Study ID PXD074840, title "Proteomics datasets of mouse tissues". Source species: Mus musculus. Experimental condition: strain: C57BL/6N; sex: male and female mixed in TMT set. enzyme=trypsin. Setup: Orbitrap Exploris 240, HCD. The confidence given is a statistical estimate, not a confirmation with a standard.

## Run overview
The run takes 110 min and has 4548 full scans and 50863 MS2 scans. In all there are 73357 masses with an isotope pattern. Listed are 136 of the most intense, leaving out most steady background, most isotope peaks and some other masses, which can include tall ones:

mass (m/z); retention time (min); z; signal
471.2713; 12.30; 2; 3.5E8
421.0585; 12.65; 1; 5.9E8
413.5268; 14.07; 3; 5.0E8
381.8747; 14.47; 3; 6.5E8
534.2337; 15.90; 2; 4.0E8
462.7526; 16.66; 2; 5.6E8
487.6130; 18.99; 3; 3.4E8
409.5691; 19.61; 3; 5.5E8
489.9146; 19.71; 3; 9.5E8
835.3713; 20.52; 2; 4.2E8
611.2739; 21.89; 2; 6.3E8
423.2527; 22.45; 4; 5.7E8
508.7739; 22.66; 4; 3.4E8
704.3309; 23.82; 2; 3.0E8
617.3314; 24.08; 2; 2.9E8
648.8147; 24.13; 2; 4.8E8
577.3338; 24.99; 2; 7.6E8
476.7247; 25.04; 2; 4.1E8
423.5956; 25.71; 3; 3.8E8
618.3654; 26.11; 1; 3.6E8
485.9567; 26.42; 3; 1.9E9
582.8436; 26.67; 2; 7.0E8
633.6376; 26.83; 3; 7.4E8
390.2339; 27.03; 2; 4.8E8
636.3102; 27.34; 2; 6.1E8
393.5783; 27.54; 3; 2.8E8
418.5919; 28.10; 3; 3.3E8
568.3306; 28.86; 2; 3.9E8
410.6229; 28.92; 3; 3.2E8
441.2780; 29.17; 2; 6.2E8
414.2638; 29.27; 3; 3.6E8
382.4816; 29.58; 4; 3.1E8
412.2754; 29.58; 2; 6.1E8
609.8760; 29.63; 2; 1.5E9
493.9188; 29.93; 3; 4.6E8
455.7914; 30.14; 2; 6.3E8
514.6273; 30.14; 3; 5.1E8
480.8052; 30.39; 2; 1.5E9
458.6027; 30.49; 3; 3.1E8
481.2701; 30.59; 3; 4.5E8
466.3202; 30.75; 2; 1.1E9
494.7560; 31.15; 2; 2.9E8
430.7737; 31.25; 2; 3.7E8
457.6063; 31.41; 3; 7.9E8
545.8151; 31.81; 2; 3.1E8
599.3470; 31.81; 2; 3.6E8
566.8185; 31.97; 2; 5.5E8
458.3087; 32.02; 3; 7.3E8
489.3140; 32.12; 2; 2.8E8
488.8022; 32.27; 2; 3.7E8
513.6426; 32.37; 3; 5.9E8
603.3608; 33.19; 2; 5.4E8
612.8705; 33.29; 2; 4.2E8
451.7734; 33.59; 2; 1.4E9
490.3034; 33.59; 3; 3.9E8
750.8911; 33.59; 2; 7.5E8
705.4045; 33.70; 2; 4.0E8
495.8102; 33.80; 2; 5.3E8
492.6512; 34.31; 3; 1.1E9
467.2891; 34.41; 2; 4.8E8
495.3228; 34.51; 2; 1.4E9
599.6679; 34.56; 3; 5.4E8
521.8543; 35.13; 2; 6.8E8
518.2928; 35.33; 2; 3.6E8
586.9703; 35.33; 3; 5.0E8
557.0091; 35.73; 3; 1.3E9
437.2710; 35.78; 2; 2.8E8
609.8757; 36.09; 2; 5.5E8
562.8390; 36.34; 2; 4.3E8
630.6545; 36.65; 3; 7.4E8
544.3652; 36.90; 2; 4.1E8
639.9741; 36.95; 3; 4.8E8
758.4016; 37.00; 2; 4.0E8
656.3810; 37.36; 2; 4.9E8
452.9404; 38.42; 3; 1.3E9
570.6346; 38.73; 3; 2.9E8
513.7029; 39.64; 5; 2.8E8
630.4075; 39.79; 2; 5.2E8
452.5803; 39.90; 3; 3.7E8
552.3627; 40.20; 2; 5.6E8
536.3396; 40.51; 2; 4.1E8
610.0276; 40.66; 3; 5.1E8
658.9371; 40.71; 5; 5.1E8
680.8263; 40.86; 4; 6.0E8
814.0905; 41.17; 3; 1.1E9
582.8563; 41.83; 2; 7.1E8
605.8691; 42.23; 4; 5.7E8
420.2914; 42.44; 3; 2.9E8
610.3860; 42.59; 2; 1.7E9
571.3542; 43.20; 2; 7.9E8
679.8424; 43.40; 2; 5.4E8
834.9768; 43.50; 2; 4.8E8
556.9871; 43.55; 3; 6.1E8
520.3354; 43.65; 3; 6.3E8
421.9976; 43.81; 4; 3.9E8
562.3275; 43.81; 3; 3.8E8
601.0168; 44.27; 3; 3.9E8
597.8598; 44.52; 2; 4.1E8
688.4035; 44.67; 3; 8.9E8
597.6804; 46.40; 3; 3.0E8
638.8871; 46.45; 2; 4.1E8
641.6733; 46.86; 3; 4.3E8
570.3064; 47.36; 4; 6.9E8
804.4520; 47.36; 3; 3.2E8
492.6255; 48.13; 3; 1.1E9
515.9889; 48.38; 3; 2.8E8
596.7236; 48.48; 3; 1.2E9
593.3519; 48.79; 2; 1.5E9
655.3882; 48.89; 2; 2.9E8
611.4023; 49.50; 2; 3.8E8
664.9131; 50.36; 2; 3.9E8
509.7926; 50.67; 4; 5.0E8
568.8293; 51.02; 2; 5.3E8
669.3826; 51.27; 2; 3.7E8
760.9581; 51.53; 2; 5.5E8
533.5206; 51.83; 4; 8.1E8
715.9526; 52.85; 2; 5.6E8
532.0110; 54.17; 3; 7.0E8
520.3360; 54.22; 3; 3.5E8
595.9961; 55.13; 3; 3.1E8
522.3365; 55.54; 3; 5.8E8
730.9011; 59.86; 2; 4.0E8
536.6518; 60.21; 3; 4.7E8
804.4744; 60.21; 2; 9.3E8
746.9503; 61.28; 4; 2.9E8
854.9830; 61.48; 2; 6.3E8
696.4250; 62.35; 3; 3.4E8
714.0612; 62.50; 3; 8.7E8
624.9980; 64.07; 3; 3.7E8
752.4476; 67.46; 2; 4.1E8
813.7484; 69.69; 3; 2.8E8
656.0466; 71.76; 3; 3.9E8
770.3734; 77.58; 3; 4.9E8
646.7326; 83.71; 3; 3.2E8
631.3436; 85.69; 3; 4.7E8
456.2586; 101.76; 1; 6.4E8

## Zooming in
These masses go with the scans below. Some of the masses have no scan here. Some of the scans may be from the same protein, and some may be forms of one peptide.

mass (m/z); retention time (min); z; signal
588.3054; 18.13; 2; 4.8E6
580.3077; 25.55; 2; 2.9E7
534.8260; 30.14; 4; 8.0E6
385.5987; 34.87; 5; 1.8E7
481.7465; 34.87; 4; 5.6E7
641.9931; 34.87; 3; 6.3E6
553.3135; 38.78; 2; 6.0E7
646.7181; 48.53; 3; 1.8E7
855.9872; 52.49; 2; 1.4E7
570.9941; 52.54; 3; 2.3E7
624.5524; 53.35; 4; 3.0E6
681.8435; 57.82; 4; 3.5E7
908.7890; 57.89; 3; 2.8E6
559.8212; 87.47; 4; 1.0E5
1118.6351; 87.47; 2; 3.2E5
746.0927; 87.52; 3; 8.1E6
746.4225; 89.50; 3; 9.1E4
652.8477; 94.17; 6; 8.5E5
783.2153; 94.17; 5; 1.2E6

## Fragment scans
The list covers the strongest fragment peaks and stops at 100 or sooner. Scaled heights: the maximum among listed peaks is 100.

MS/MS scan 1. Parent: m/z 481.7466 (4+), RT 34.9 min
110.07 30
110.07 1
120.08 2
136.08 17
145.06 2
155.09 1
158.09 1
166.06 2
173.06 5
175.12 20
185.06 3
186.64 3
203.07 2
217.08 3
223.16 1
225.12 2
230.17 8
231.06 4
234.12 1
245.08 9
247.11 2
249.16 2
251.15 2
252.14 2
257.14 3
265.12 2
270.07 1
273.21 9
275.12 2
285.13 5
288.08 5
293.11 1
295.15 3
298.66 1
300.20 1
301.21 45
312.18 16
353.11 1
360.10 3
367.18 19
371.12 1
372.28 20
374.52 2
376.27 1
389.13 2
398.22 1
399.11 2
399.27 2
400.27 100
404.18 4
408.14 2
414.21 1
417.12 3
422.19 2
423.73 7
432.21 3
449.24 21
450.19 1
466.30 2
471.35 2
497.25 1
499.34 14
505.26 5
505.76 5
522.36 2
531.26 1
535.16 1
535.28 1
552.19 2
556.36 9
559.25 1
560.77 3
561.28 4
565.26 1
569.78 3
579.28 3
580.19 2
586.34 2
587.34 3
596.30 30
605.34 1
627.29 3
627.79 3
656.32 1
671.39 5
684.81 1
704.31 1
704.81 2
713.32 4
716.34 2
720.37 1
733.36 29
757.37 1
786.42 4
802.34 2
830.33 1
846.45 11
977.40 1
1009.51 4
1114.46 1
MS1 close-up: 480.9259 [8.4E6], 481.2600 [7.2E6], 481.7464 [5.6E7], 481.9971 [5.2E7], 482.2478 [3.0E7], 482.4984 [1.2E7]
Peaks accounted for: 175.12 -> y(1) +R; 312.18 -> y(2) +H; 449.24 -> y(3) +H; 225.12 -> y(3)++; 596.30 -> y(4) +F; 298.66 -> y(4)++; 733.36 -> y(5) +H; 367.18 -> y(5)++; 846.45 -> y(6) +L; 423.73 -> y(6)++; 1009.51 -> y(7) +Y; 505.26 -> y(7)++; 569.78 -> y(8)++ +E; 627.29 -> y(9)++ +D; 684.81 -> y(10)++ +D; 713.32 -> y(11)++ +G; 301.21 -> b(1) +(tmt)-A; 400.27 -> b(2) +V; 499.34 -> b(3) +V; 556.36 -> b(4) +G; 671.39 -> b(5) +D; 786.42 -> b(6) +D; 158.09 -> y(1)-NH3; 295.15 -> y(2)-NH3; 432.21 -> y(3)-NH3; 579.28 -> y(4)-NH3; 716.34 -> y(5)-NH3; 560.77 -> y(8)-H2O++; 704.31 -> y(11)-H2O++; 273.21 -> a(1); 372.28 -> a(2); 471.35 -> a(3); 145.06 -> int GD-CO; 173.06 -> int GD; 203.07 -> int DD-CO; 217.08 -> int DE-CO; 223.16 -> int LH-CO; 231.06 -> int DD; 245.08 -> int DE; 251.15 -> int LH; 257.14 -> int HF-CO; 265.12 -> int EY-CO; 275.12 -> int HH; 285.13 -> int HF; 288.08 -> int GDD; 293.11 -> int EY; 360.10 -> int DDE; 398.22 -> int LHF; 408.14 -> int DEY; 414.21 -> int YLH; 417.12 -> int GDDE; 422.19 -> int HFH; 535.28 -> int LHFH; 559.25 -> int HFHH; 110.07 -> immonium H; 120.08 -> immonium F; 136.08 -> immonium Y; 230.17 -> whole tag; 505.76 -> y(7)++ 13C; 561.28 -> y(8)-H2O++ 13C; 627.79 -> y(9)++ 13C; 704.81 -> y(11)-H2O++ 13C
Suggested sequence: (tmt)-AVVGDDEYLHFHHR
Confidence: confident
Source protein: Galectin (Lgals7, Q9CRB1)

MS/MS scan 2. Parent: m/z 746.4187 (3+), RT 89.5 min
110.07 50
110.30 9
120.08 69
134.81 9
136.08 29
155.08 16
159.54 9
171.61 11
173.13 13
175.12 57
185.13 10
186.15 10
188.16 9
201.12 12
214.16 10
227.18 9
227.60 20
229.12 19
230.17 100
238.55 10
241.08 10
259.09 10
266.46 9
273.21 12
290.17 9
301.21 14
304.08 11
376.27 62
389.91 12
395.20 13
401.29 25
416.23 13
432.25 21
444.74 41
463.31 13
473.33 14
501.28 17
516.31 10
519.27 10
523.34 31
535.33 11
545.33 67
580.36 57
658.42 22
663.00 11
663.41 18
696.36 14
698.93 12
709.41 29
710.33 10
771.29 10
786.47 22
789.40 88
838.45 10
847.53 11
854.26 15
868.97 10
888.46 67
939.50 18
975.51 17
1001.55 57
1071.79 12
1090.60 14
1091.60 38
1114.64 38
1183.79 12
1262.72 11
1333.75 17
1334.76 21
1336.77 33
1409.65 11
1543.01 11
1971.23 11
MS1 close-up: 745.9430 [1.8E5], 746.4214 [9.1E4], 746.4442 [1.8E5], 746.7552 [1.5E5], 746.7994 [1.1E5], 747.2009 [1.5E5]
Peaks accounted for: 376.27 -> y(1) +K(tmt); 523.34 -> y(2) +F; 580.36 -> y(3) +G; 709.41 -> y(4) +E; 838.45 -> y(5) +E; 939.50 -> y(6) +T; 416.23 -> b(2) +(tmt)-GQ(deam); 789.40 -> b(5) +PFE; 888.46 -> b(6) +V; 1001.55 -> b(7) +L; 1114.64 -> b(8) +L; 120.08 -> immonium F; 230.17 -> whole tag
Suggested sequence: (tmt)-GQ(deam)PFEVLLIATEEGFK(tmt)
Confidence: confident
Source protein: Galectin (Lgals7, Q9CRB1)

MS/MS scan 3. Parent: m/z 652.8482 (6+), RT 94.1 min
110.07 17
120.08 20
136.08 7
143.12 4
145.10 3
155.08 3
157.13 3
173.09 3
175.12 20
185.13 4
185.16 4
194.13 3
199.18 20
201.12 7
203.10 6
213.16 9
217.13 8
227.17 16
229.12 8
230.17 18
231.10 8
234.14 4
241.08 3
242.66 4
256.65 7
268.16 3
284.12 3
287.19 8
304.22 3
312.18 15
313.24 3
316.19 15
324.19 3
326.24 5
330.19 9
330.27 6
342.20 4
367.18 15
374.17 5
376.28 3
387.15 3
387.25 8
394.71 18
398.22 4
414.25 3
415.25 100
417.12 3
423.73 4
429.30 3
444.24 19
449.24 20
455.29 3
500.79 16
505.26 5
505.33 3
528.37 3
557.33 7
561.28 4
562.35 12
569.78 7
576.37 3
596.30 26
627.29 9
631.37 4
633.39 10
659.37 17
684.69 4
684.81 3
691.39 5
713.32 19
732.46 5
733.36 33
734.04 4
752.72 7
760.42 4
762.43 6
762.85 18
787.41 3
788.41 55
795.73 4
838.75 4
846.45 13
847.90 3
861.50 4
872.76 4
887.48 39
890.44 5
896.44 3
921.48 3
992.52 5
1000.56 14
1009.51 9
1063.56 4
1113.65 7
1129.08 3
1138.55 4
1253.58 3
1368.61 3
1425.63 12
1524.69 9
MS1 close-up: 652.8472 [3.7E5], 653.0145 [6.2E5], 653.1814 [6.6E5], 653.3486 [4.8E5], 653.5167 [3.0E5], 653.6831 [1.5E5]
Against scan 1, the neutral mass is about 1988.09 Da heavier. Recurring here: scan 1's y(6), y(6)++, y(7), y(7)++, y(8)++, y(9)++, y(10)++ and y(11)++.
Peaks accounted for: 175.12 -> y(1) +R; 312.18 -> y(2) +H; 449.24 -> y(3) +H; 596.30 -> y(4) +F; 733.36 -> y(5) +H; 367.18 -> y(5)++; 846.45 -> y(6) +L; 423.73 -> y(6)++; 1009.51 -> y(7) +Y; 505.26 -> y(7)++; 1138.55 -> y(8) +E; 569.78 -> y(8)++; 1253.58 -> y(9) +D; 627.29 -> y(9)++; 1368.61 -> y(10) +D; 684.81 -> y(10)++; 1425.63 -> y(11) +G; 713.32 -> y(11)++; 1524.69 -> y(12) +V; 762.85 -> y(12)++; 847.90 -> y(14)++ +AV; 684.69 -> y(15)+++ +K(tmt); 752.72 -> y(17)+++ +GF; 795.73 -> y(18)+++ +E; 838.75 -> y(19)+++ +E; 287.19 -> b(1) +(tmt)-G; 415.25 -> b(2) +Q; 659.37 -> b(4) +PF; 788.41 -> b(5) +E; 887.48 -> b(6) +V; 1000.56 -> b(7) +L; 1113.65 -> b(8) +L; 398.22 -> b(2)-NH3; 387.25 -> a(2); 631.37 -> a(4); 760.42 -> a(5); 145.10 -> int AT-CO; 155.08 -> int AT-H2O; 157.13 -> int IA-CO; 173.09 -> int AT; 185.13 -> int IA; 185.16 -> int VL-CO; 199.18 -> int LL-CO; 201.12 -> int EV-CO; 203.10 -> int TE-CO; 213.16 -> int VL; 227.17 -> int LL; 229.12 -> int EV; 231.10 -> int TE; 324.19 -> int EVL-H2O; 326.24 -> int VLL; 342.20 -> int EVL; 374.17 -> int PFE; 387.15 -> int VGDD; 417.12 -> int GDDE; 429.30 -> int K(tmt)A; 455.29 -> int EVLL; 505.33 -> int FK(tmt); 528.37 -> int K(tmt)AV; 562.35 -> int GFK(tmt); 576.37 -> int FK(tmt)A; 633.39 -> int GFK(tmt)A; 691.39 -> int EGFK(tmt); 110.07 -> immonium H; 120.08 -> immonium F; 136.08 -> immonium Y; 230.17 -> whole tag
Suggested sequence: (tmt)-GQPFEVLLIATEEGFK(tmt)AVVGDDEYLHFHHR
Confidence: confident
Source protein: Galectin (Lgals7, Q9CRB1)

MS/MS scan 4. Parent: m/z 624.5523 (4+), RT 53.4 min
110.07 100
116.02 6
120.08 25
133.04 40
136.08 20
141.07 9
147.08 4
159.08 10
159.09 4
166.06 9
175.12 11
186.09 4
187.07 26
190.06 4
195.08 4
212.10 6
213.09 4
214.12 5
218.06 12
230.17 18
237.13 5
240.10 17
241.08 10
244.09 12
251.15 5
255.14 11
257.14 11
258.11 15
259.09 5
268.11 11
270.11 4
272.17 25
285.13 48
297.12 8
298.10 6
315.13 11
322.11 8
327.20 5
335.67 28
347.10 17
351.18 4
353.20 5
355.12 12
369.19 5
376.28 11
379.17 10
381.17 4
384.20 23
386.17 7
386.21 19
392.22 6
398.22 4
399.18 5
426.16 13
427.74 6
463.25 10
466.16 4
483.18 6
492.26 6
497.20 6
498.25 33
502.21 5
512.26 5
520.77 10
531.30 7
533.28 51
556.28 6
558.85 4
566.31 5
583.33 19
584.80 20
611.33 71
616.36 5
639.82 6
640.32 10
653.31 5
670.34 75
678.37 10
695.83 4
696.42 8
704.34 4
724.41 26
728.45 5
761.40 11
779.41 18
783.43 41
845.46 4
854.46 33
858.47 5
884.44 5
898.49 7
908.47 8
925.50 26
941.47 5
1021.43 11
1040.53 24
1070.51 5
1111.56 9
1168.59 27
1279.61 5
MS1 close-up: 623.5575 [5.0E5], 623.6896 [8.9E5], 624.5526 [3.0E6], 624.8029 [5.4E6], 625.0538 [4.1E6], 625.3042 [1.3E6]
Peaks accounted for: 175.12 -> y(1) +R; 272.17 -> y(2) +P; 386.21 -> y(3) +N; 533.28 -> y(4) +F; 670.34 -> y(5) +H; 335.67 -> y(5)++; 783.43 -> y(6) +L; 392.22 -> y(6)++; 854.46 -> y(7) +A; 427.74 -> y(7)++; 925.50 -> y(8) +A; 463.25 -> y(8)++; 1040.53 -> y(9) +D; 520.77 -> y(9)++; 1111.56 -> y(10) +A; 556.28 -> y(10)++; 1168.59 -> y(11) +G; 584.80 -> y(11)++; 285.13 -> b(2) +FH; 384.20 -> b(3) +V; 498.25 -> b(4) +N; 611.33 -> b(5) +L; 724.41 -> b(6) +L; 884.44 -> b(7) +C(cam); 941.47 -> b(8) +G; 1070.51 -> b(9) +E; 255.14 -> y(2)-NH3; 369.19 -> y(3)-NH3; 653.31 -> y(5)-NH3; 908.47 -> y(8)-NH3; 1279.61 -> y(12)-NH3; 639.82 -> y(12)-H2O++; 640.32 -> y(12)-NH3++; 704.34 -> y(13)-H2O++; 257.14 -> a(2); 583.33 -> a(5); 696.42 -> a(6); 159.08 -> int GE-CO; 186.09 -> int QG; 187.07 -> int GE; 190.06 -> int C(cam)G-CO; 212.10 -> int NP; 214.12 -> int VN; 218.06 -> int C(cam)G; 237.13 -> int HV; 240.10 -> int EQ-H2O; 241.08 -> int EE-H2O; 244.09 -> int GAD; 251.15 -> int LH; 258.11 -> int EQ; 259.09 -> int EE; 297.12 -> int EQG-H2O; 315.13 -> int EQG; 327.20 -> int VNL; 347.10 -> int C(cam)GE; 351.18 -> int HVN; 386.17 -> int EQGA; 398.22 -> int LHF; 399.18 -> int HFN; 512.26 -> int LHFN; 110.07 -> immonium H; 120.08 -> immonium F; 133.04 -> immonium C(cam)
Suggested sequence: FHVNLLC(cam)GEEQGADAALHFNPR
Confidence: confident
Source protein: Galectin (Lgals7, Q9CRB1)

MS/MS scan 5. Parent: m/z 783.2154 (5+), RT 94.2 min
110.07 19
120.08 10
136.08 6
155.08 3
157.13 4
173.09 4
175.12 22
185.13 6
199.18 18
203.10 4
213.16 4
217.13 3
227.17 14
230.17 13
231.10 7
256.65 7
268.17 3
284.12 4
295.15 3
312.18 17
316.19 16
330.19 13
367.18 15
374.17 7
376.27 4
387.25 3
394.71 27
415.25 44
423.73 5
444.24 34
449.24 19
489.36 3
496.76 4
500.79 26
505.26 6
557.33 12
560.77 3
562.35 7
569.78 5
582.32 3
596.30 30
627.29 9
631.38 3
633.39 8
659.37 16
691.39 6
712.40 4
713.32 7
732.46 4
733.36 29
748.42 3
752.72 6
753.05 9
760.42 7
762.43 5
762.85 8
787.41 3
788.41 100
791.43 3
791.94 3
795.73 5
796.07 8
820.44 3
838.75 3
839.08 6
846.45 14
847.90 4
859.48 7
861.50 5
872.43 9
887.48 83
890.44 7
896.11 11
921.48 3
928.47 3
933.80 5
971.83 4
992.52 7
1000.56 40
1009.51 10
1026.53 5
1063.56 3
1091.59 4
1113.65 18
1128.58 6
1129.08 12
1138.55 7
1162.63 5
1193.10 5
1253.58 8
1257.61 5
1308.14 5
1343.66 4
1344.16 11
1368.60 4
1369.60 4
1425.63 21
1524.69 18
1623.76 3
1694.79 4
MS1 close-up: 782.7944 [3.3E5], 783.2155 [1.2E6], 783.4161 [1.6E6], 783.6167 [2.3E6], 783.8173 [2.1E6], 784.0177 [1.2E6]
Same neutral mass as scan 3, at another charge and at about the same time. Shared peaks include that scan's y(11), y(11)++, y(12), y(12)++, y(14)++, y(17)+++, y(18)+++ and y(19)+++.
Peaks accounted for: 175.12 -> y(1) +R; 312.18 -> y(2) +H; 449.24 -> y(3) +H; 596.30 -> y(4) +F; 733.36 -> y(5) +H; 367.18 -> y(5)++; 846.45 -> y(6) +L; 423.73 -> y(6)++; 1009.51 -> y(7) +Y; 505.26 -> y(7)++; 1138.55 -> y(8) +E; 569.78 -> y(8)++; 1253.58 -> y(9) +D; 627.29 -> y(9)++; 1368.60 -> y(10) +D; 1425.63 -> y(11) +G; 713.32 -> y(11)++; 1524.69 -> y(12) +V; 762.85 -> y(12)++; 1623.76 -> y(13) +V; 1694.79 -> y(14) +A; 847.90 -> y(14)++; 1026.53 -> y(15)++ +K(tmt); 1128.58 -> y(17)++ +GF; 752.72 -> y(17)+++; 1193.10 -> y(18)++ +E; 795.73 -> y(18)+++; 1257.61 -> y(19)++ +E; 838.75 -> y(19)+++; 1308.14 -> y(20)++ +T; 872.43 -> y(20)+++; 1343.66 -> y(21)++ +A; 896.11 -> y(21)+++; 933.80 -> y(22)+++ +I; 415.25 -> b(2) +(tmt)-GQ; 659.37 -> b(4) +PF; 788.41 -> b(5) +E; 887.48 -> b(6) +V; 1000.56 -> b(7) +L; 1113.65 -> b(8) +L; 295.15 -> y(2)-NH3; 560.77 -> y(8)-H2O++; 387.25 -> a(2); 631.38 -> a(4); 760.42 -> a(5); 859.48 -> a(6); 155.08 -> int AT-H2O; 157.13 -> int IA-CO; 173.09 -> int AT; 185.13 -> int IA; 199.18 -> int LL-CO; 203.10 -> int TE-CO; 213.16 -> int VL; 227.17 -> int LL; 231.10 -> int TE; 374.17 -> int PFE; 562.35 -> int GFK(tmt); 633.39 -> int GFK(tmt)A; 691.39 -> int EGFK(tmt); 110.07 -> immonium H; 120.08 -> immonium F; 136.08 -> immonium Y; 230.17 -> whole tag; 753.05 -> y(17)+++ 13C; 796.07 -> y(18)+++ 13C; 839.08 -> y(19)+++ 13C; 1129.08 -> y(17)++ 13C; 1344.16 -> y(21)++ 13C; 1369.60 -> y(10) 13C
Suggested sequence: (tmt)-GQPFEVLLIATEEGFK(tmt)AVVGDDEYLHFHHR
Confidence: confident
Source protein: Galectin (Lgals7, Q9CRB1)

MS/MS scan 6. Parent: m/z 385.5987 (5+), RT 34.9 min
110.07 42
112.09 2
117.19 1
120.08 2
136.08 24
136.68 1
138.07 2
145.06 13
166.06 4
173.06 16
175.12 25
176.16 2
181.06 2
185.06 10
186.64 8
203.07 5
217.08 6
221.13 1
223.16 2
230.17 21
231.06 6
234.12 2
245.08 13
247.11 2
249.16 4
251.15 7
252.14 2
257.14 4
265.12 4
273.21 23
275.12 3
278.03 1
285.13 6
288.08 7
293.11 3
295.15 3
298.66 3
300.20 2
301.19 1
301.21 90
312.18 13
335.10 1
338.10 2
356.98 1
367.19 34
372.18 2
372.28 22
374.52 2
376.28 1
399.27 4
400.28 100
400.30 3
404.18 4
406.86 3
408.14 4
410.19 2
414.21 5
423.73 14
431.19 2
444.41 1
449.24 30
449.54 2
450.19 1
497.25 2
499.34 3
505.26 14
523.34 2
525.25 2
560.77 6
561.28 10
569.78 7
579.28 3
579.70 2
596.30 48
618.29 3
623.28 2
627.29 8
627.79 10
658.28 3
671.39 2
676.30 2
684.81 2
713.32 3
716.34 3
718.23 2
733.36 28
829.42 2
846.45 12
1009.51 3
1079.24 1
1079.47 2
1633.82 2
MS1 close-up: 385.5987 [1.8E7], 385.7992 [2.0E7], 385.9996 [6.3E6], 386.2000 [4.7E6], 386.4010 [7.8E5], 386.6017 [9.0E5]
Same neutral mass as scan 1, in a different charge state and at about the same time. Shared peaks include scan 1's y(6), y(6)++, y(7), y(7)++, y(8)++, y(9)++, y(10)++ and y(11)++.
Peaks accounted for: 175.12 -> y(1) +R; 312.18 -> y(2) +H; 449.24 -> y(3) +H; 596.30 -> y(4) +F; 298.66 -> y(4)++; 733.36 -> y(5) +H; 367.19 -> y(5)++; 846.45 -> y(6) +L; 423.73 -> y(6)++; 1009.51 -> y(7) +Y; 505.26 -> y(7)++; 569.78 -> y(8)++ +E; 627.29 -> y(9)++ +D; 684.81 -> y(10)++ +D; 713.32 -> y(11)++ +G; 301.21 -> b(1) +(tmt)-A; 400.28 -> b(2) +V; 499.34 -> b(3) +V; 671.39 -> b(5) +GD; 295.15 -> y(2)-NH3; 579.28 -> y(4)-NH3; 716.34 -> y(5)-NH3; 829.42 -> y(6)-NH3; 560.77 -> y(8)-H2O++; 618.29 -> y(9)-H2O++; 273.21 -> a(1); 372.28 -> a(2); 145.06 -> int GD-CO; 173.06 -> int GD; 203.07 -> int DD-CO; 217.08 -> int DE-CO; 223.16 -> int LH-CO; 231.06 -> int DD; 245.08 -> int DE; 251.15 -> int LH; 257.14 -> int HF-CO; 265.12 -> int EY-CO; 275.12 -> int HH; 285.13 -> int HF; 288.08 -> int GDD; 293.11 -> int EY; 408.14 -> int DEY; 414.21 -> int YLH; 561.28 -> int YLHF; 110.07 -> immonium H; 112.09 -> immonium R-NH3; 120.08 -> immonium F; 136.08 -> immonium Y; 230.17 -> whole tag; 627.79 -> y(9)++ 13C
Suggested sequence: (tmt)-AVVGDDEYLHFHHR
Confidence: confident
Source protein: Galectin (Lgals7, Q9CRB1)

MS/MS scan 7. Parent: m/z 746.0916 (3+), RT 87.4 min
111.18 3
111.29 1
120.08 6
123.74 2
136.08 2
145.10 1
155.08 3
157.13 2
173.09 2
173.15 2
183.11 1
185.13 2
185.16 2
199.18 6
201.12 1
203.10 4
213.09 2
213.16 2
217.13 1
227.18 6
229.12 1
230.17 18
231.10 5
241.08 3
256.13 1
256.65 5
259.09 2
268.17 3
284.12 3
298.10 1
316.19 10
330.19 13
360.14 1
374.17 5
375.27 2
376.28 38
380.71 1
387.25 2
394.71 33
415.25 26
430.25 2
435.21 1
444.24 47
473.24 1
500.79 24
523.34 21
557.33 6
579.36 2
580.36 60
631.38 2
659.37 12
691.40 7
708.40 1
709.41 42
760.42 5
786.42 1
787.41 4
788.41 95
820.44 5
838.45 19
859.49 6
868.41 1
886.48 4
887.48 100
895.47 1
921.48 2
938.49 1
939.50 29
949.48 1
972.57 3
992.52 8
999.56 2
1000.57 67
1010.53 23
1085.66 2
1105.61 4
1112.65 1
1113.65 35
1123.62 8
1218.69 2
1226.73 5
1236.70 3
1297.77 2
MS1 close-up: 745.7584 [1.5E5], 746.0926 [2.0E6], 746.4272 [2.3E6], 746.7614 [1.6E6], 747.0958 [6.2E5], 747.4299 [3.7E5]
Relative to scan 2, this peptide measures about 0.98 Da lighter. The peaks in common include scan 2's y(1), y(2), y(3), y(4), y(5) and y(6). Shifted by that mass: scan 2's b(2) to 415.25, b(5) to 788.41, b(6) to 887.48, b(7) to 1000.57, b(8) to 1113.65.
Peaks accounted for: 376.28 -> y(1) +K(tmt); 523.34 -> y(2) +F; 580.36 -> y(3) +G; 709.41 -> y(4) +E; 838.45 -> y(5) +E; 939.50 -> y(6) +T; 1010.53 -> y(7) +A; 1123.62 -> y(8) +I; 1236.70 -> y(9) +L; 415.25 -> b(2) +(tmt)-GQ; 659.37 -> b(4) +PF; 788.41 -> b(5) +E; 887.48 -> b(6) +V; 1000.57 -> b(7) +L; 1113.65 -> b(8) +L; 1226.73 -> b(9) +I; 1297.77 -> b(10) +A; 691.40 -> y(4)-H2O; 820.44 -> y(5)-H2O; 921.48 -> y(6)-H2O; 992.52 -> y(7)-H2O; 1105.61 -> y(8)-H2O; 1218.69 -> y(9)-H2O; 387.25 -> a(2); 631.38 -> a(4); 760.42 -> a(5); 859.49 -> a(6); 972.57 -> a(7); 1085.66 -> a(8); 145.10 -> int AT-CO; 155.08 -> int AT-H2O; 157.13 -> int IA-CO; 173.09 -> int AT; 185.13 -> int IA; 185.16 -> int VL-CO; 199.18 -> int LL-CO; 201.12 -> int EV-CO; 203.10 -> int TE-CO; 213.09 -> int TE-H2O; 213.16 -> int VL; 227.18 -> int LL; 229.12 -> int EV; 231.10 -> int TE; 241.08 -> int EE-H2O; 259.09 -> int EE; 360.14 -> int TEE; 374.17 -> int PFE; 473.24 -> int PFEV; 120.08 -> immonium F; 230.17 -> whole tag
Suggested sequence: (tmt)-GQPFEVLLIATEEGFK(tmt)
Confidence: confident
Source protein: Galectin (Lgals7, Q9CRB1)

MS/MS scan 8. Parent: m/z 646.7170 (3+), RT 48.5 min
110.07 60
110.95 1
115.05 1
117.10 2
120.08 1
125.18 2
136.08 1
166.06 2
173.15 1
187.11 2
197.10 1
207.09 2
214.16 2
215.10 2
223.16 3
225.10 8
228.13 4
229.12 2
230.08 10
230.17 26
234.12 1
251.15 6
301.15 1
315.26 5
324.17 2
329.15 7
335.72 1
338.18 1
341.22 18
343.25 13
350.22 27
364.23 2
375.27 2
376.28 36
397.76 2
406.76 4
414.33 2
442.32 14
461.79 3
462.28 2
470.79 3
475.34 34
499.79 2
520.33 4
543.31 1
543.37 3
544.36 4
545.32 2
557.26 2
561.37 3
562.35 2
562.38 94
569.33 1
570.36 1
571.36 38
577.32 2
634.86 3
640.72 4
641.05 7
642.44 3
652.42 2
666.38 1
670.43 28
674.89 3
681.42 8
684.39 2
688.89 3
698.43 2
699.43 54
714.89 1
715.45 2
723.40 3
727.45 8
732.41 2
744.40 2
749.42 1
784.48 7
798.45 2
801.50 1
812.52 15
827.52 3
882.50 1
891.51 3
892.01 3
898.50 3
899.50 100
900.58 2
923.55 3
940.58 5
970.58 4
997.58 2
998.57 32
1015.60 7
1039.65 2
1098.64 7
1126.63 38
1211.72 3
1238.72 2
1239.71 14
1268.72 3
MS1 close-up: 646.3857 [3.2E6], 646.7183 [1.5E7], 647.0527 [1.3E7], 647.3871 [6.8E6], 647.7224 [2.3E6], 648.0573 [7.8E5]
Peaks accounted for: 376.28 -> y(1) +K(tmt); 475.34 -> y(2) +V; 562.38 -> y(3) +S; 699.43 -> y(4) +H; 350.22 -> y(4)++; 812.52 -> y(5) +L; 406.76 -> y(5)++; 940.58 -> y(6) +Q; 470.79 -> y(6)++; 1039.65 -> y(7) +V; 520.33 -> y(7)++; 1268.72 -> y(10) +GGD; 634.86 -> y(10)++; 684.39 -> y(11)++ +V; 798.45 -> y(13)++ +VE; 343.25 -> b(1) +(tmt)-L; 442.32 -> b(2) +V; 571.36 -> b(3) +E; 670.43 -> b(4) +V; 727.45 -> b(5) +G; 784.48 -> b(6) +G; 899.50 -> b(7) +D; 998.57 -> b(8) +V; 1126.63 -> b(9) +Q; 1239.71 -> b(10) +L; 688.89 -> b(11)++ +H; 732.41 -> b(12)++ +S; 544.36 -> y(3)-H2O; 681.42 -> y(4)-H2O; 341.22 -> y(4)-H2O++; 397.76 -> y(5)-H2O++; 923.55 -> y(6)-NH3; 461.79 -> y(6)-H2O++; 462.28 -> y(6)-NH3++; 569.33 -> y(8)-NH3++; 652.42 -> b(4)-H2O; 723.40 -> b(12)-H2O++; 315.26 -> a(1); 414.33 -> a(2); 543.37 -> a(3); 642.44 -> a(4); 970.58 -> a(8); 1098.64 -> a(9); 1211.72 -> a(10); 640.72 -> p-H2O+++; 641.05 -> p-NH3+++; 115.05 -> int GG; 187.11 -> int SV; 197.10 -> int HS-CO; 207.09 -> int HS-H2O; 215.10 -> int DV; 223.16 -> int LH-CO; 225.10 -> int HS; 228.13 -> int VQ; 229.12 -> int VE; 230.08 -> int GGD; 251.15 -> int LH; 324.17 -> int HSV; 329.15 -> int VGGD; 338.18 -> int LHS; 110.07 -> immonium H; 230.17 -> whole tag
Suggested sequence: (tmt)-LVEVGGDVQLHSVK(tmt)
Confidence: confident
Source protein: Galectin (Lgals7, Q9CRB1)

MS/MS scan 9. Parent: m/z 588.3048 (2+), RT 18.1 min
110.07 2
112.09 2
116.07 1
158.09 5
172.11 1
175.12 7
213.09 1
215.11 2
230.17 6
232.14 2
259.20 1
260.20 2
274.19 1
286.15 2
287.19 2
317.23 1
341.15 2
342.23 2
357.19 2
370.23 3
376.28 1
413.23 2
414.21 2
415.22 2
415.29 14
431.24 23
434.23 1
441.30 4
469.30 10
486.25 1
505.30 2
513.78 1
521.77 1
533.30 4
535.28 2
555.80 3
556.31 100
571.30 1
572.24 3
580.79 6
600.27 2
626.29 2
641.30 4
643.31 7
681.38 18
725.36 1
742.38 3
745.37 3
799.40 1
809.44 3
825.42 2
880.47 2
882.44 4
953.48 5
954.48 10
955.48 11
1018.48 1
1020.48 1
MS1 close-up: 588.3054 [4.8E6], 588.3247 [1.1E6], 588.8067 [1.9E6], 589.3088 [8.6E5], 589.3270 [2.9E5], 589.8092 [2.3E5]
Peaks accounted for: 175.12 -> y(1) +R; 232.14 -> y(2) +G; 431.24 -> y(4) +QA; 643.31 -> y(6) +PD; 742.38 -> y(7) +V; 287.19 -> b(1) +(tmt)-G; 434.23 -> b(2) +M(ox); 533.30 -> b(3) +V; 745.37 -> b(5) +PD; 158.09 -> y(1)-NH3; 215.11 -> y(2)-NH3; 286.15 -> y(3)-NH3; 413.23 -> y(4)-H2O; 414.21 -> y(4)-NH3; 626.29 -> y(6)-NH3; 725.36 -> y(7)-NH3; 825.42 -> y(8)-CH4SO; 370.23 -> b(2)-CH4SO; 469.30 -> b(3)-CH4SO; 681.38 -> b(5)-CH4SO; 809.44 -> b(6)-CH4SO; 880.47 -> b(7)-CH4SO; 259.20 -> a(1); 505.30 -> a(3); 556.31 -> p-CH4SO++; 341.15 -> int PDQ; 112.09 -> immonium R-NH3; 230.17 -> whole tag
Suggested sequence: (tmt)-GM(ox)VPDQAGR
Confidence: confident
Source protein: Galectin (Lgals7, Q9CRB1)

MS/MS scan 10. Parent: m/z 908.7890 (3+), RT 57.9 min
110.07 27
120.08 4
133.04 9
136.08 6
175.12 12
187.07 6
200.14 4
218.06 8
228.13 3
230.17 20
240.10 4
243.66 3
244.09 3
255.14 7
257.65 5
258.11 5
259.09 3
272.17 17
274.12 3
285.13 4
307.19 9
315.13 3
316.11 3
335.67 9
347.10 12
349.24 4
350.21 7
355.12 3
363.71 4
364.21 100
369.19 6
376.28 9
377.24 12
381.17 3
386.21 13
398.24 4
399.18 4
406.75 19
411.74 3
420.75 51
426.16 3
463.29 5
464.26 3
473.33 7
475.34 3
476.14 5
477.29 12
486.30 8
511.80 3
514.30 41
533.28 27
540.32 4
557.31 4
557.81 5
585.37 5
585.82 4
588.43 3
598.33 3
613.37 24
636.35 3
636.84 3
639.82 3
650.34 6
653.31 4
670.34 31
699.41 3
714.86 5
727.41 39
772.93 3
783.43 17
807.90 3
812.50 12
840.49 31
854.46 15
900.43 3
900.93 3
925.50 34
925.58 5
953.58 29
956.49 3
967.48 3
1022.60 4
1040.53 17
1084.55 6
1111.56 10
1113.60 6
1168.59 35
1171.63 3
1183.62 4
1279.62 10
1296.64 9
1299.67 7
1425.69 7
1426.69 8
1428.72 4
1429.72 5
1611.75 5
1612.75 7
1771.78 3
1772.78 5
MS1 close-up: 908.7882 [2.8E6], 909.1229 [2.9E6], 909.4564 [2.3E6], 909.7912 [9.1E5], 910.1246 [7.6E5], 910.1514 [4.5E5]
Relative to scan 4, this peptide measures about 229.17 Da heavier. Shared peaks include scan 4's y(5), y(5)++, y(6), y(7), y(8), y(9), y(10) and y(11). Moved by the same mass: that scan's b(2) to 514.30, b(3) to 613.37, b(4) to 727.41, b(5) to 840.49, b(6) to 953.58.
Peaks accounted for: 175.12 -> y(1) +R; 272.17 -> y(2) +P; 386.21 -> y(3) +N; 533.28 -> y(4) +F; 670.34 -> y(5) +H; 335.67 -> y(5)++; 783.43 -> y(6) +L; 854.46 -> y(7) +A; 925.50 -> y(8) +A; 1040.53 -> y(9) +D; 1111.56 -> y(10) +A; 1168.59 -> y(11) +G; 1296.64 -> y(12) +Q; 1425.69 -> y(13) +E; 1611.75 -> y(15) +GE; 1771.78 -> y(16) +C(cam); 377.24 -> b(1) +(tmt)-F; 514.30 -> b(2) +H; 257.65 -> b(2)++; 613.37 -> b(3) +V; 307.19 -> b(3)++; 727.41 -> b(4) +N; 364.21 -> b(4)++; 840.49 -> b(5) +L; 420.75 -> b(5)++; 953.58 -> b(6) +L; 477.29 -> b(6)++; 1113.60 -> b(7) +C(cam); 557.31 -> b(7)++; 585.82 -> b(8)++ +G; 1299.67 -> b(9) +E; 650.34 -> b(9)++; 1428.72 -> b(10) +E; 714.86 -> b(10)++; 900.43 -> b(14)++; 255.14 -> y(2)-NH3; 369.19 -> y(3)-NH3; 653.31 -> y(5)-NH3; 1279.62 -> y(12)-NH3; 639.82 -> y(12)-H2O++; 411.74 -> b(5)-H2O++; 349.24 -> a(1); 486.30 -> a(2); 585.37 -> a(3); 699.41 -> a(4); 812.50 -> a(5); 925.58 -> a(6); 187.07 -> int GE; 200.14 -> int NL-CO; 218.06 -> int C(cam)G; 228.13 -> int NL; 240.10 -> int EQ-H2O; 244.09 -> int GAD; 258.11 -> int EQ; 259.09 -> int EE; 274.12 -> int LC(cam); 285.13 -> int HF; 315.13 -> int EQG; 316.11 -> int GEE; 347.10 -> int C(cam)GE; 399.18 -> int HFN; 464.26 -> int HVNL; 476.14 -> int C(cam)GEE; 110.07 -> immonium H; 120.08 -> immonium F; 133.04 -> immonium C(cam); 230.17 -> whole tag; 557.81 -> b(7)++ 13C; 900.93 -> b(14)++ 13C; 1426.69 -> y(13) 13C; 1429.72 -> b(10) 13C; 1612.75 -> y(15) 13C; 1772.78 -> y(16) 13C
Suggested sequence: (tmt)-FHVNLLC(cam)GEEQGADAALHFNPR
Confidence: confident
Source protein: Galectin (Lgals7, Q9CRB1)

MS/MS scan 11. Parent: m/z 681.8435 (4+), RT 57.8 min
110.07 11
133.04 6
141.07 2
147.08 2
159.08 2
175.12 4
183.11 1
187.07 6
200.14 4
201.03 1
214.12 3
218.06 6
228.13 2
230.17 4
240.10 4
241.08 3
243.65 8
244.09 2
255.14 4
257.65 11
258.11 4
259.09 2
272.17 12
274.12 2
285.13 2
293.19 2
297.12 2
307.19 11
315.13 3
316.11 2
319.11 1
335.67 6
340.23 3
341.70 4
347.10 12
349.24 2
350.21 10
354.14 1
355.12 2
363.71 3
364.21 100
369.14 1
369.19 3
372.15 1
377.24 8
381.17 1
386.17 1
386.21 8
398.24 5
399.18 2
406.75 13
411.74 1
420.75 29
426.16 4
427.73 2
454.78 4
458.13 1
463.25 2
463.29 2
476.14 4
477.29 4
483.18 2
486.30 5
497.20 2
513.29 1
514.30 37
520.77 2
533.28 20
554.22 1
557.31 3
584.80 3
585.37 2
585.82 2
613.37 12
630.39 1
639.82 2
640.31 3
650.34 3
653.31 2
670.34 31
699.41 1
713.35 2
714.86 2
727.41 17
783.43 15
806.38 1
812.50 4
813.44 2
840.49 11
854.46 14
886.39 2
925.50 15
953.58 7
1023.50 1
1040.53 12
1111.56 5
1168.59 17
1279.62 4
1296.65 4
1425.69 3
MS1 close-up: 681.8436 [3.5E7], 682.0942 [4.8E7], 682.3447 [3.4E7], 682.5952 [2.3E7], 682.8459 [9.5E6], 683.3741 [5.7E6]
Same neutral mass as scan 10, at another charge and at about the same time. Shared peaks include that scan's y(6), y(7), y(8), y(9), y(10), y(11), y(12) and y(13).
Peaks accounted for: 175.12 -> y(1) +R; 272.17 -> y(2) +P; 386.21 -> y(3) +N; 533.28 -> y(4) +F; 670.34 -> y(5) +H; 335.67 -> y(5)++; 783.43 -> y(6) +L; 854.46 -> y(7) +A; 427.73 -> y(7)++; 925.50 -> y(8) +A; 463.25 -> y(8)++; 1040.53 -> y(9) +D; 520.77 -> y(9)++; 1111.56 -> y(10) +A; 1168.59 -> y(11) +G; 584.80 -> y(11)++; 1296.65 -> y(12) +Q; 1425.69 -> y(13) +E; 713.35 -> y(13)++; 806.38 -> y(15)++ +GE; 886.39 -> y(16)++ +C(cam); 377.24 -> b(1) +(tmt)-F; 514.30 -> b(2) +H; 257.65 -> b(2)++; 613.37 -> b(3) +V; 307.19 -> b(3)++; 727.41 -> b(4) +N; 364.21 -> b(4)++; 840.49 -> b(5) +L; 420.75 -> b(5)++; 953.58 -> b(6) +L; 477.29 -> b(6)++; 557.31 -> b(7)++ +C(cam); 585.82 -> b(8)++ +G; 650.34 -> b(9)++ +E; 714.86 -> b(10)++ +E; 255.14 -> y(2)-NH3; 369.19 -> y(3)-NH3; 653.31 -> y(5)-NH3; 1023.50 -> y(9)-NH3; 1279.62 -> y(12)-NH3; 639.82 -> y(12)-H2O++; 640.31 -> y(12)-NH3++; 411.74 -> b(5)-H2O++; 349.24 -> a(1); 486.30 -> a(2); 585.37 -> a(3); 699.41 -> a(4); 812.50 -> a(5); 159.08 -> int GE-CO; 187.07 -> int GE; 200.14 -> int NL-CO; 214.12 -> int VN; 218.06 -> int C(cam)G; 228.13 -> int NL; 240.10 -> int EQ-H2O; 241.08 -> int EE-H2O; 244.09 -> int GAD; 258.11 -> int EQ; 259.09 -> int EE; 274.12 -> int LC(cam); 285.13 -> int HF; 297.12 -> int EQG-H2O; 315.13 -> int EQG; 316.11 -> int GEE; 347.10 -> int C(cam)GE; 372.15 -> int QGAD; 386.17 -> int EQGA; 399.18 -> int HFN; 476.14 -> int C(cam)GEE; 110.07 -> immonium H; 133.04 -> immonium C(cam); 230.17 -> whole tag
Suggested sequence: (tmt)-FHVNLLC(cam)GEEQGADAALHFNPR
Confidence: confident
Source protein: Galectin (Lgals7, Q9CRB1)

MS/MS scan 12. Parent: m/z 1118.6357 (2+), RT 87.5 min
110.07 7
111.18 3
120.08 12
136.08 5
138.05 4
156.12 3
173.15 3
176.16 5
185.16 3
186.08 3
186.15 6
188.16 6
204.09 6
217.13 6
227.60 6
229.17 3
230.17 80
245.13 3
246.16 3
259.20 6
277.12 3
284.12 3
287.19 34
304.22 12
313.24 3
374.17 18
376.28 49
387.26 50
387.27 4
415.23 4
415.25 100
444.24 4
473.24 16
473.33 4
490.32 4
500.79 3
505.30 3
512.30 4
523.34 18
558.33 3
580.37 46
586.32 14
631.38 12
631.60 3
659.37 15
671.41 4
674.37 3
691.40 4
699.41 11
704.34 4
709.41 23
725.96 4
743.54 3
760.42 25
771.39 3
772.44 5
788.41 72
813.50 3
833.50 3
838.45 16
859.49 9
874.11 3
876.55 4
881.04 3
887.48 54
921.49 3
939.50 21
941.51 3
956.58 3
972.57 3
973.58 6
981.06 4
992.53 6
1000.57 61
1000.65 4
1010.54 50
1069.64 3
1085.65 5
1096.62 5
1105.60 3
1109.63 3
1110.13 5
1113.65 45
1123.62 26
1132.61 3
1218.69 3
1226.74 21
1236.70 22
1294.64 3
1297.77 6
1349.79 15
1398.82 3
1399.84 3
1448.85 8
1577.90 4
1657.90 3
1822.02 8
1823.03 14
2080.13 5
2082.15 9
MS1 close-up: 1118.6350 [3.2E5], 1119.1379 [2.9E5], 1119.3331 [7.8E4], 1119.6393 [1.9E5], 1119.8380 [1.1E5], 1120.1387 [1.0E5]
The same neutral mass as scan 7, in a different charge state and at about the same time. The peaks in common include that scan's y(2), y(3), y(4), y(5), y(6), y(7), y(8) and y(9).
Peaks accounted for: 376.28 -> y(1) +K(tmt); 523.34 -> y(2) +F; 580.37 -> y(3) +G; 709.41 -> y(4) +E; 838.45 -> y(5) +E; 939.50 -> y(6) +T; 1010.54 -> y(7) +A; 1123.62 -> y(8) +I; 1236.70 -> y(9) +L; 1349.79 -> y(10) +L; 1448.85 -> y(11) +V; 1577.90 -> y(12) +E; 1822.02 -> y(14) +PF; 287.19 -> b(1) +(tmt)-G; 415.25 -> b(2) +Q; 512.30 -> b(3) +P; 659.37 -> b(4) +F; 788.41 -> b(5) +E; 887.48 -> b(6) +V; 1000.57 -> b(7) +L; 1113.65 -> b(8) +L; 1226.74 -> b(9) +I; 1297.77 -> b(10) +A; 1398.82 -> b(11) +T; 691.40 -> y(4)-H2O; 921.49 -> y(6)-H2O; 992.53 -> y(7)-H2O; 1105.60 -> y(8)-H2O; 1218.69 -> y(9)-H2O; 771.39 -> b(5)-NH3; 1096.62 -> b(8)-NH3; 259.20 -> a(1); 387.26 -> a(2); 631.38 -> a(4); 760.42 -> a(5); 859.49 -> a(6); 972.57 -> a(7); 1085.65 -> a(8); 1109.63 -> p-H2O++; 1110.13 -> p-NH3++; 217.13 -> int PF-CO; 245.13 -> int PF; 277.12 -> int FE; 374.17 -> int PFE; 473.24 -> int PFEV; 586.32 -> int PFEVL; 699.41 -> int PFEVLL; 120.08 -> immonium F; 230.17 -> whole tag; 1823.03 -> y(14) 13C
Suggested sequence: (tmt)-GQPFEVLLIATEEGFK(tmt)
Confidence: confident
Source protein: Galectin (Lgals7, Q9CRB1)

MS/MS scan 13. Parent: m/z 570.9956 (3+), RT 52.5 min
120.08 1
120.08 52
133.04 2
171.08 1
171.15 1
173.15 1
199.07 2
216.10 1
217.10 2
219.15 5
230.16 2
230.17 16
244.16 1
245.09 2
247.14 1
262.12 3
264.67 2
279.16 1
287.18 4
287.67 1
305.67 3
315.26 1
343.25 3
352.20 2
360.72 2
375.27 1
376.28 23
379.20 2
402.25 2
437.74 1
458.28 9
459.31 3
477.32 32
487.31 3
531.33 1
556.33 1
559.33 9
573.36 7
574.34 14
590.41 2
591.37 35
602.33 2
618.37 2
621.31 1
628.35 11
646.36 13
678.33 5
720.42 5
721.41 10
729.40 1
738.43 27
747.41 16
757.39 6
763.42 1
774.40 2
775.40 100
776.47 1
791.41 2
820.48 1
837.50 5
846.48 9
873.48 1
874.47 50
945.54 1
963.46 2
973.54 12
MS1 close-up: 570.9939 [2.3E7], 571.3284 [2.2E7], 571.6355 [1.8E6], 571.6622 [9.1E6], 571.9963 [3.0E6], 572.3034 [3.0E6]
Peaks accounted for: 376.28 -> y(1) +K(tmt); 477.32 -> y(2) +T; 591.37 -> y(3) +N; 738.43 -> y(4) +F; 837.50 -> y(5) +V; 343.25 -> b(1) +(tmt)-L; 458.28 -> b(2) +D; 559.33 -> b(3) +T; 646.36 -> b(4) +S; 775.40 -> b(5) +E; 874.47 -> b(6) +V; 973.54 -> b(7) +V; 459.31 -> y(2)-H2O; 230.16 -> y(2)-H2O++; 573.36 -> y(3)-H2O; 574.34 -> y(3)-NH3; 287.18 -> y(3)-H2O++; 287.67 -> y(3)-NH3++; 720.42 -> y(4)-H2O; 721.41 -> y(4)-NH3; 360.72 -> y(4)-H2O++; 820.48 -> y(5)-NH3; 628.35 -> b(4)-H2O; 757.39 -> b(5)-H2O; 315.26 -> a(1); 531.33 -> a(3); 618.37 -> a(4); 747.41 -> a(5); 846.48 -> a(6); 945.54 -> a(7); 216.10 -> int NT; 219.15 -> int VF-CO; 247.14 -> int VF; 262.12 -> int FN; 120.08 -> immonium F; 230.17 -> whole tag
Suggested sequence: (tmt)-LDTSEVVFNTK(tmt)
Confidence: confident
Source protein: Galectin (Lgals7, Q9CRB1)

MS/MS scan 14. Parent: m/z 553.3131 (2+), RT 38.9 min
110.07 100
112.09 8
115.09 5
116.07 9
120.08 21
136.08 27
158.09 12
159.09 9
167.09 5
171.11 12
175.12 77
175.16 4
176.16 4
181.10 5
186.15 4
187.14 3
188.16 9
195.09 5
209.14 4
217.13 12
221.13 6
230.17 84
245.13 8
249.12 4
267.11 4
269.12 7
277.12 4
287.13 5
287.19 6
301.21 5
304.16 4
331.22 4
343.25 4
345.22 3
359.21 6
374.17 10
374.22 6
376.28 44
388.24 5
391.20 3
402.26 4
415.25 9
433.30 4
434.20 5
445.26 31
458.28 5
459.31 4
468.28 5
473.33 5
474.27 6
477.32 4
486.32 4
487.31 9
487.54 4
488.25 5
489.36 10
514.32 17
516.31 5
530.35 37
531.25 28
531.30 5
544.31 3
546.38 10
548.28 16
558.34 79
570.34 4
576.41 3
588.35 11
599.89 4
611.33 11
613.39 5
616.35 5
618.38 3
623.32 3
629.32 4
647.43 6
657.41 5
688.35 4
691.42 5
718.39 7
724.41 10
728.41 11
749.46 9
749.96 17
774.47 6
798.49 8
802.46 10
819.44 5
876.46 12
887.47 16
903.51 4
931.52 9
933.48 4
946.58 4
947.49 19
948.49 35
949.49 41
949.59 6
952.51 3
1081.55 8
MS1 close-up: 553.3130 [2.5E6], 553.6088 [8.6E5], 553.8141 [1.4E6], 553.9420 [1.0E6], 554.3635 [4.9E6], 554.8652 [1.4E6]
Peaks accounted for: 175.12 -> y(1) +R; 304.16 -> y(2) +E; 548.28 -> y(4) +PF; 718.39 -> y(6) +GI; 819.44 -> y(7) +T; 287.19 -> b(1) +(tmt)-G; 388.24 -> b(2) +T; 445.26 -> b(3) +G; 558.34 -> b(4) +I; 802.46 -> b(6) +PF; 158.09 -> y(1)-NH3; 287.13 -> y(2)-NH3; 434.20 -> y(3)-NH3; 531.25 -> y(4)-NH3; 530.35 -> a(4); 774.47 -> a(6); 544.31 -> p-H2O++; 374.17 -> int PFE; 112.09 -> immonium R-NH3; 120.08 -> immonium F; 230.17 -> whole tag
Suggested sequence: (tmt)-GTGIPFER
Confidence: confident
Source protein: Galectin (Lgals7, Q9CRB1)

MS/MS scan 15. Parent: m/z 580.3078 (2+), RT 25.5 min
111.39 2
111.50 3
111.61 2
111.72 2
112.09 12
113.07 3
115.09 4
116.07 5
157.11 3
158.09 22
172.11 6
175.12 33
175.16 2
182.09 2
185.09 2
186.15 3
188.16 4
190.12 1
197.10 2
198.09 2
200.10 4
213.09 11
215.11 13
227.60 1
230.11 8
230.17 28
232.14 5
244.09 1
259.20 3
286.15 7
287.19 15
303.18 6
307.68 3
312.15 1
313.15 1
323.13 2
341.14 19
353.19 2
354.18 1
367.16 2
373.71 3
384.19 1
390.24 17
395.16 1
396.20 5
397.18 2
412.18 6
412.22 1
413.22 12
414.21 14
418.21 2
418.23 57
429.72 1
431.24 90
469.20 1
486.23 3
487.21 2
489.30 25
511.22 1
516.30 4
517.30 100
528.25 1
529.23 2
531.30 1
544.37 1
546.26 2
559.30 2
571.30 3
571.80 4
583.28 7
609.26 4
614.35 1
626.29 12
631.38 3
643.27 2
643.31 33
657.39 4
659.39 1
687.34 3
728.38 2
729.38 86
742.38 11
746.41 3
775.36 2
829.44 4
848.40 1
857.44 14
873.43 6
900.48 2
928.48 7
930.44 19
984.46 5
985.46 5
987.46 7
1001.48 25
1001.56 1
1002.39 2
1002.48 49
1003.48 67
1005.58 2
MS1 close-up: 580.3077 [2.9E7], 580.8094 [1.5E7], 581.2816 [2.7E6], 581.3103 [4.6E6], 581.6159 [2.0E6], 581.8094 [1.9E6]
Compared with scan 9, the neutral mass is about 15.99 Da lighter. Shared peaks include scan 9's b(1), y(1), y(2), y(4), y(6) and y(7). Shifted by that mass: scan 9's b(2) to 418.23, b(3) to 517.30, b(5) to 729.38.
Peaks accounted for: 175.12 -> y(1) +R; 232.14 -> y(2) +G; 303.18 -> y(3) +A; 431.24 -> y(4) +Q; 546.26 -> y(5) +D; 643.31 -> y(6) +P; 742.38 -> y(7) +V; 873.43 -> y(8) +M; 287.19 -> b(1) +(tmt)-G; 418.23 -> b(2) +M; 517.30 -> b(3) +V; 614.35 -> b(4) +P; 729.38 -> b(5) +D; 857.44 -> b(6) +Q; 928.48 -> b(7) +A; 157.11 -> y(1)-H2O; 158.09 -> y(1)-NH3; 215.11 -> y(2)-NH3; 286.15 -> y(3)-NH3; 413.22 -> y(4)-H2O; 414.21 -> y(4)-NH3; 528.25 -> y(5)-H2O; 529.23 -> y(5)-NH3; 626.29 -> y(6)-NH3; 259.20 -> a(1); 390.24 -> a(2); 489.30 -> a(3); 829.44 -> a(6); 900.48 -> a(7); 571.30 -> p-H2O++; 571.80 -> p-NH3++; 172.11 -> int QA-CO; 185.09 -> int PD-CO; 200.10 -> int QA; 213.09 -> int PD; 244.09 -> int DQ; 312.15 -> int VPD; 341.14 -> int PDQ; 412.18 -> int PDQA; 469.20 -> int PDQAG; 112.09 -> immonium R-NH3; 230.17 -> whole tag
Suggested sequence: (tmt)-GMVPDQAGR
Confidence: confident
Source protein: Galectin (Lgals7, Q9CRB1)

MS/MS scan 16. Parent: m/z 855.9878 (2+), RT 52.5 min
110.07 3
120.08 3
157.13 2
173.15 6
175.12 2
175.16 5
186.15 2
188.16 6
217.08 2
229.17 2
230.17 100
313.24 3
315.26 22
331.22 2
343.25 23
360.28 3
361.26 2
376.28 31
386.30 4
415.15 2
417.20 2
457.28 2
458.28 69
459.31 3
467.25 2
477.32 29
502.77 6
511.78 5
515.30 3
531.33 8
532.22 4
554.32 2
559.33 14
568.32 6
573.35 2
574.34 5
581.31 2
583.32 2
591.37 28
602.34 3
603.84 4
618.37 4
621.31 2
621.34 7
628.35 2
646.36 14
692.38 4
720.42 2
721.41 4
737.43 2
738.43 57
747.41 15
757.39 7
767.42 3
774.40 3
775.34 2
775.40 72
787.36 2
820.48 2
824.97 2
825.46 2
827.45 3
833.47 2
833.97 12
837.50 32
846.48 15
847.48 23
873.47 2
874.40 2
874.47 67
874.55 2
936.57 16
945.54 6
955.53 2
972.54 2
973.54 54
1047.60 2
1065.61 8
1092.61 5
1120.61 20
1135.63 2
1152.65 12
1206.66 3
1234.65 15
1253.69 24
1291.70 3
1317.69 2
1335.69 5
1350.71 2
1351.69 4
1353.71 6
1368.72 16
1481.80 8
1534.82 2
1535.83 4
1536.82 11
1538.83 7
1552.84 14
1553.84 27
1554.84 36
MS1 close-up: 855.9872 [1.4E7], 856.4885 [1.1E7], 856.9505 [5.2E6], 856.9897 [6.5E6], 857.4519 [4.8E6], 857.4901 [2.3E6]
Same neutral mass as scan 13, in a different charge state and at about the same time. Recurring here: scan 13's b(5), b(6), b(7), y(1), y(2), y(3), y(4) and y(5).
Peaks accounted for: 376.28 -> y(1) +K(tmt); 477.32 -> y(2) +T; 591.37 -> y(3) +N; 738.43 -> y(4) +F; 837.50 -> y(5) +V; 936.57 -> y(6) +V; 1065.61 -> y(7) +E; 1152.65 -> y(8) +S; 1253.69 -> y(9) +T; 1368.72 -> y(10) +D; 343.25 -> b(1) +(tmt)-L; 458.28 -> b(2) +D; 559.33 -> b(3) +T; 646.36 -> b(4) +S; 775.40 -> b(5) +E; 874.47 -> b(6) +V; 973.54 -> b(7) +V; 1120.61 -> b(8) +F; 1234.65 -> b(9) +N; 1335.69 -> b(10) +T; 459.31 -> y(2)-H2O; 573.35 -> y(3)-H2O; 574.34 -> y(3)-NH3; 720.42 -> y(4)-H2O; 721.41 -> y(4)-NH3; 820.48 -> y(5)-NH3; 1047.60 -> y(7)-H2O; 1135.63 -> y(8)-NH3; 568.32 -> y(8)-NH3++; 1350.71 -> y(10)-H2O; 1351.69 -> y(10)-NH3; 628.35 -> b(4)-H2O; 757.39 -> b(5)-H2O; 955.53 -> b(7)-H2O; 1317.69 -> b(10)-H2O; 315.26 -> a(1); 531.33 -> a(3); 618.37 -> a(4); 747.41 -> a(5); 846.48 -> a(6); 945.54 -> a(7); 1092.61 -> a(8); 1206.66 -> a(9); 847.48 -> p-NH3++; 217.08 -> int DT; 417.20 -> int TSEV; 120.08 -> immonium F; 230.17 -> whole tag
Suggested sequence: (tmt)-LDTSEVVFNTK(tmt)
Confidence: confident
Source protein: Galectin (Lgals7, Q9CRB1)

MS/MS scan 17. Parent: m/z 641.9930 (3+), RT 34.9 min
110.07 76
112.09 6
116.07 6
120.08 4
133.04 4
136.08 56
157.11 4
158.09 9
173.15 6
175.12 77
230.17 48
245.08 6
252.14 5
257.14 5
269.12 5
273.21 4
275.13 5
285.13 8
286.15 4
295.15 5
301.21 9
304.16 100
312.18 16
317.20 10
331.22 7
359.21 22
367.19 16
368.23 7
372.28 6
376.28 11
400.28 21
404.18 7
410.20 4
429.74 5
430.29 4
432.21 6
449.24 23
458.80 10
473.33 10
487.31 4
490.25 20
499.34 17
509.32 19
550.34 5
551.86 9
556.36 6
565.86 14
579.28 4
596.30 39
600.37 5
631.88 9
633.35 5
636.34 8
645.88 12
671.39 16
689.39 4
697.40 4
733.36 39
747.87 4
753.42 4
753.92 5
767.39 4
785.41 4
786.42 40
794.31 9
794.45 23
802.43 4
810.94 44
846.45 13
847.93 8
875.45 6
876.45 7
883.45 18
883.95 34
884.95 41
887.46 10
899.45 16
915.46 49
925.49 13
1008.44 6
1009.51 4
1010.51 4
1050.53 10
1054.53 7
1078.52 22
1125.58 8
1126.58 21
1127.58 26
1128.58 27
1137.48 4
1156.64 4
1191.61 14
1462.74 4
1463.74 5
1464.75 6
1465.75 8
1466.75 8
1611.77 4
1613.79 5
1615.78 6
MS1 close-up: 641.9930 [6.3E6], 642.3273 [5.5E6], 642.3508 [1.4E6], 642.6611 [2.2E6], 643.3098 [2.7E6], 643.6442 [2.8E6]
Same neutral mass as scan 6, in a different charge state and at about the same time. Recurring here: that scan's y(1), y(2), y(3), y(4), y(5), y(5)++, y(6) and y(7).
Peaks accounted for: 175.12 -> y(1) +R; 312.18 -> y(2) +H; 449.24 -> y(3) +H; 596.30 -> y(4) +F; 733.36 -> y(5) +H; 367.19 -> y(5)++; 846.45 -> y(6) +L; 1009.51 -> y(7) +Y; 301.21 -> b(1) +(tmt)-A; 400.28 -> b(2) +V; 499.34 -> b(3) +V; 556.36 -> b(4) +G; 671.39 -> b(5) +D; 786.42 -> b(6) +D; 915.46 -> b(7) +E; 1078.52 -> b(8) +Y; 1191.61 -> b(9) +L; 157.11 -> y(1)-H2O; 158.09 -> y(1)-NH3; 295.15 -> y(2)-NH3; 432.21 -> y(3)-NH3; 579.28 -> y(4)-NH3; 273.21 -> a(1); 372.28 -> a(2); 887.46 -> a(7); 1050.53 -> a(8); 245.08 -> int DE; 257.14 -> int HF-CO; 275.13 -> int HH; 285.13 -> int HF; 110.07 -> immonium H; 112.09 -> immonium R-NH3; 120.08 -> immonium F; 136.08 -> immonium Y; 230.17 -> whole tag; 1010.51 -> y(7) 13C
Suggested sequence: (tmt)-AVVGDDEYLHFHHR
Confidence: confident
Source protein: Galectin (Lgals7, Q9CRB1)

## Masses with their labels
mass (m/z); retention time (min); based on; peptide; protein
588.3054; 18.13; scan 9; (tmt)-GM(ox)VPDQAGR; Lgals7
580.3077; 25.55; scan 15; (tmt)-GMVPDQAGR; Lgals7
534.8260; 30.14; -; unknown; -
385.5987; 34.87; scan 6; (tmt)-AVVGDDEYLHFHHR; Lgals7
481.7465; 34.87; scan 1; (tmt)-AVVGDDEYLHFHHR; Lgals7
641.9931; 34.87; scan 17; (tmt)-AVVGDDEYLHFHHR; Lgals7
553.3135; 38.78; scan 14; (tmt)-GTGIPFER; Lgals7
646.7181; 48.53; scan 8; (tmt)-LVEVGGDVQLHSVK(tmt); Lgals7
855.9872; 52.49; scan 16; (tmt)-LDTSEVVFNTK(tmt); Lgals7
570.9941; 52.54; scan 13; (tmt)-LDTSEVVFNTK(tmt); Lgals7
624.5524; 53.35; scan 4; FHVNLLC(cam)GEEQGADAALHFNPR; Lgals7
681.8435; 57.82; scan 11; (tmt)-FHVNLLC(cam)GEEQGADAALHFNPR; Lgals7
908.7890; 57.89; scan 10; (tmt)-FHVNLLC(cam)GEEQGADAALHFNPR; Lgals7
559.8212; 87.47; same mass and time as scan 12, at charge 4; (tmt)-GQPFEVLLIATEEGFK(tmt); Lgals7
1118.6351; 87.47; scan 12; (tmt)-GQPFEVLLIATEEGFK(tmt); Lgals7
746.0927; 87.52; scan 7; (tmt)-GQPFEVLLIATEEGFK(tmt); Lgals7
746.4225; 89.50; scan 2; (tmt)-GQ(deam)PFEVLLIATEEGFK(tmt); Lgals7
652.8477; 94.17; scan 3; (tmt)-GQPFEVLLIATEEGFK(tmt)AVVGDDEYLHFHHR; Lgals7
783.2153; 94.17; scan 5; (tmt)-GQPFEVLLIATEEGFK(tmt)AVVGDDEYLHFHHR; Lgals7

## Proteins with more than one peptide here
- Scans 1, 2, 3, 4, 5, 6, 7, 8, 9, 10, 11, 12, 13, 14, 15, 16 and 17: 8 peptides of Galectin (Lgals7, Q9CRB1). These scans cover residues 24-65, 76-113 and 121-134 of its 136 residues.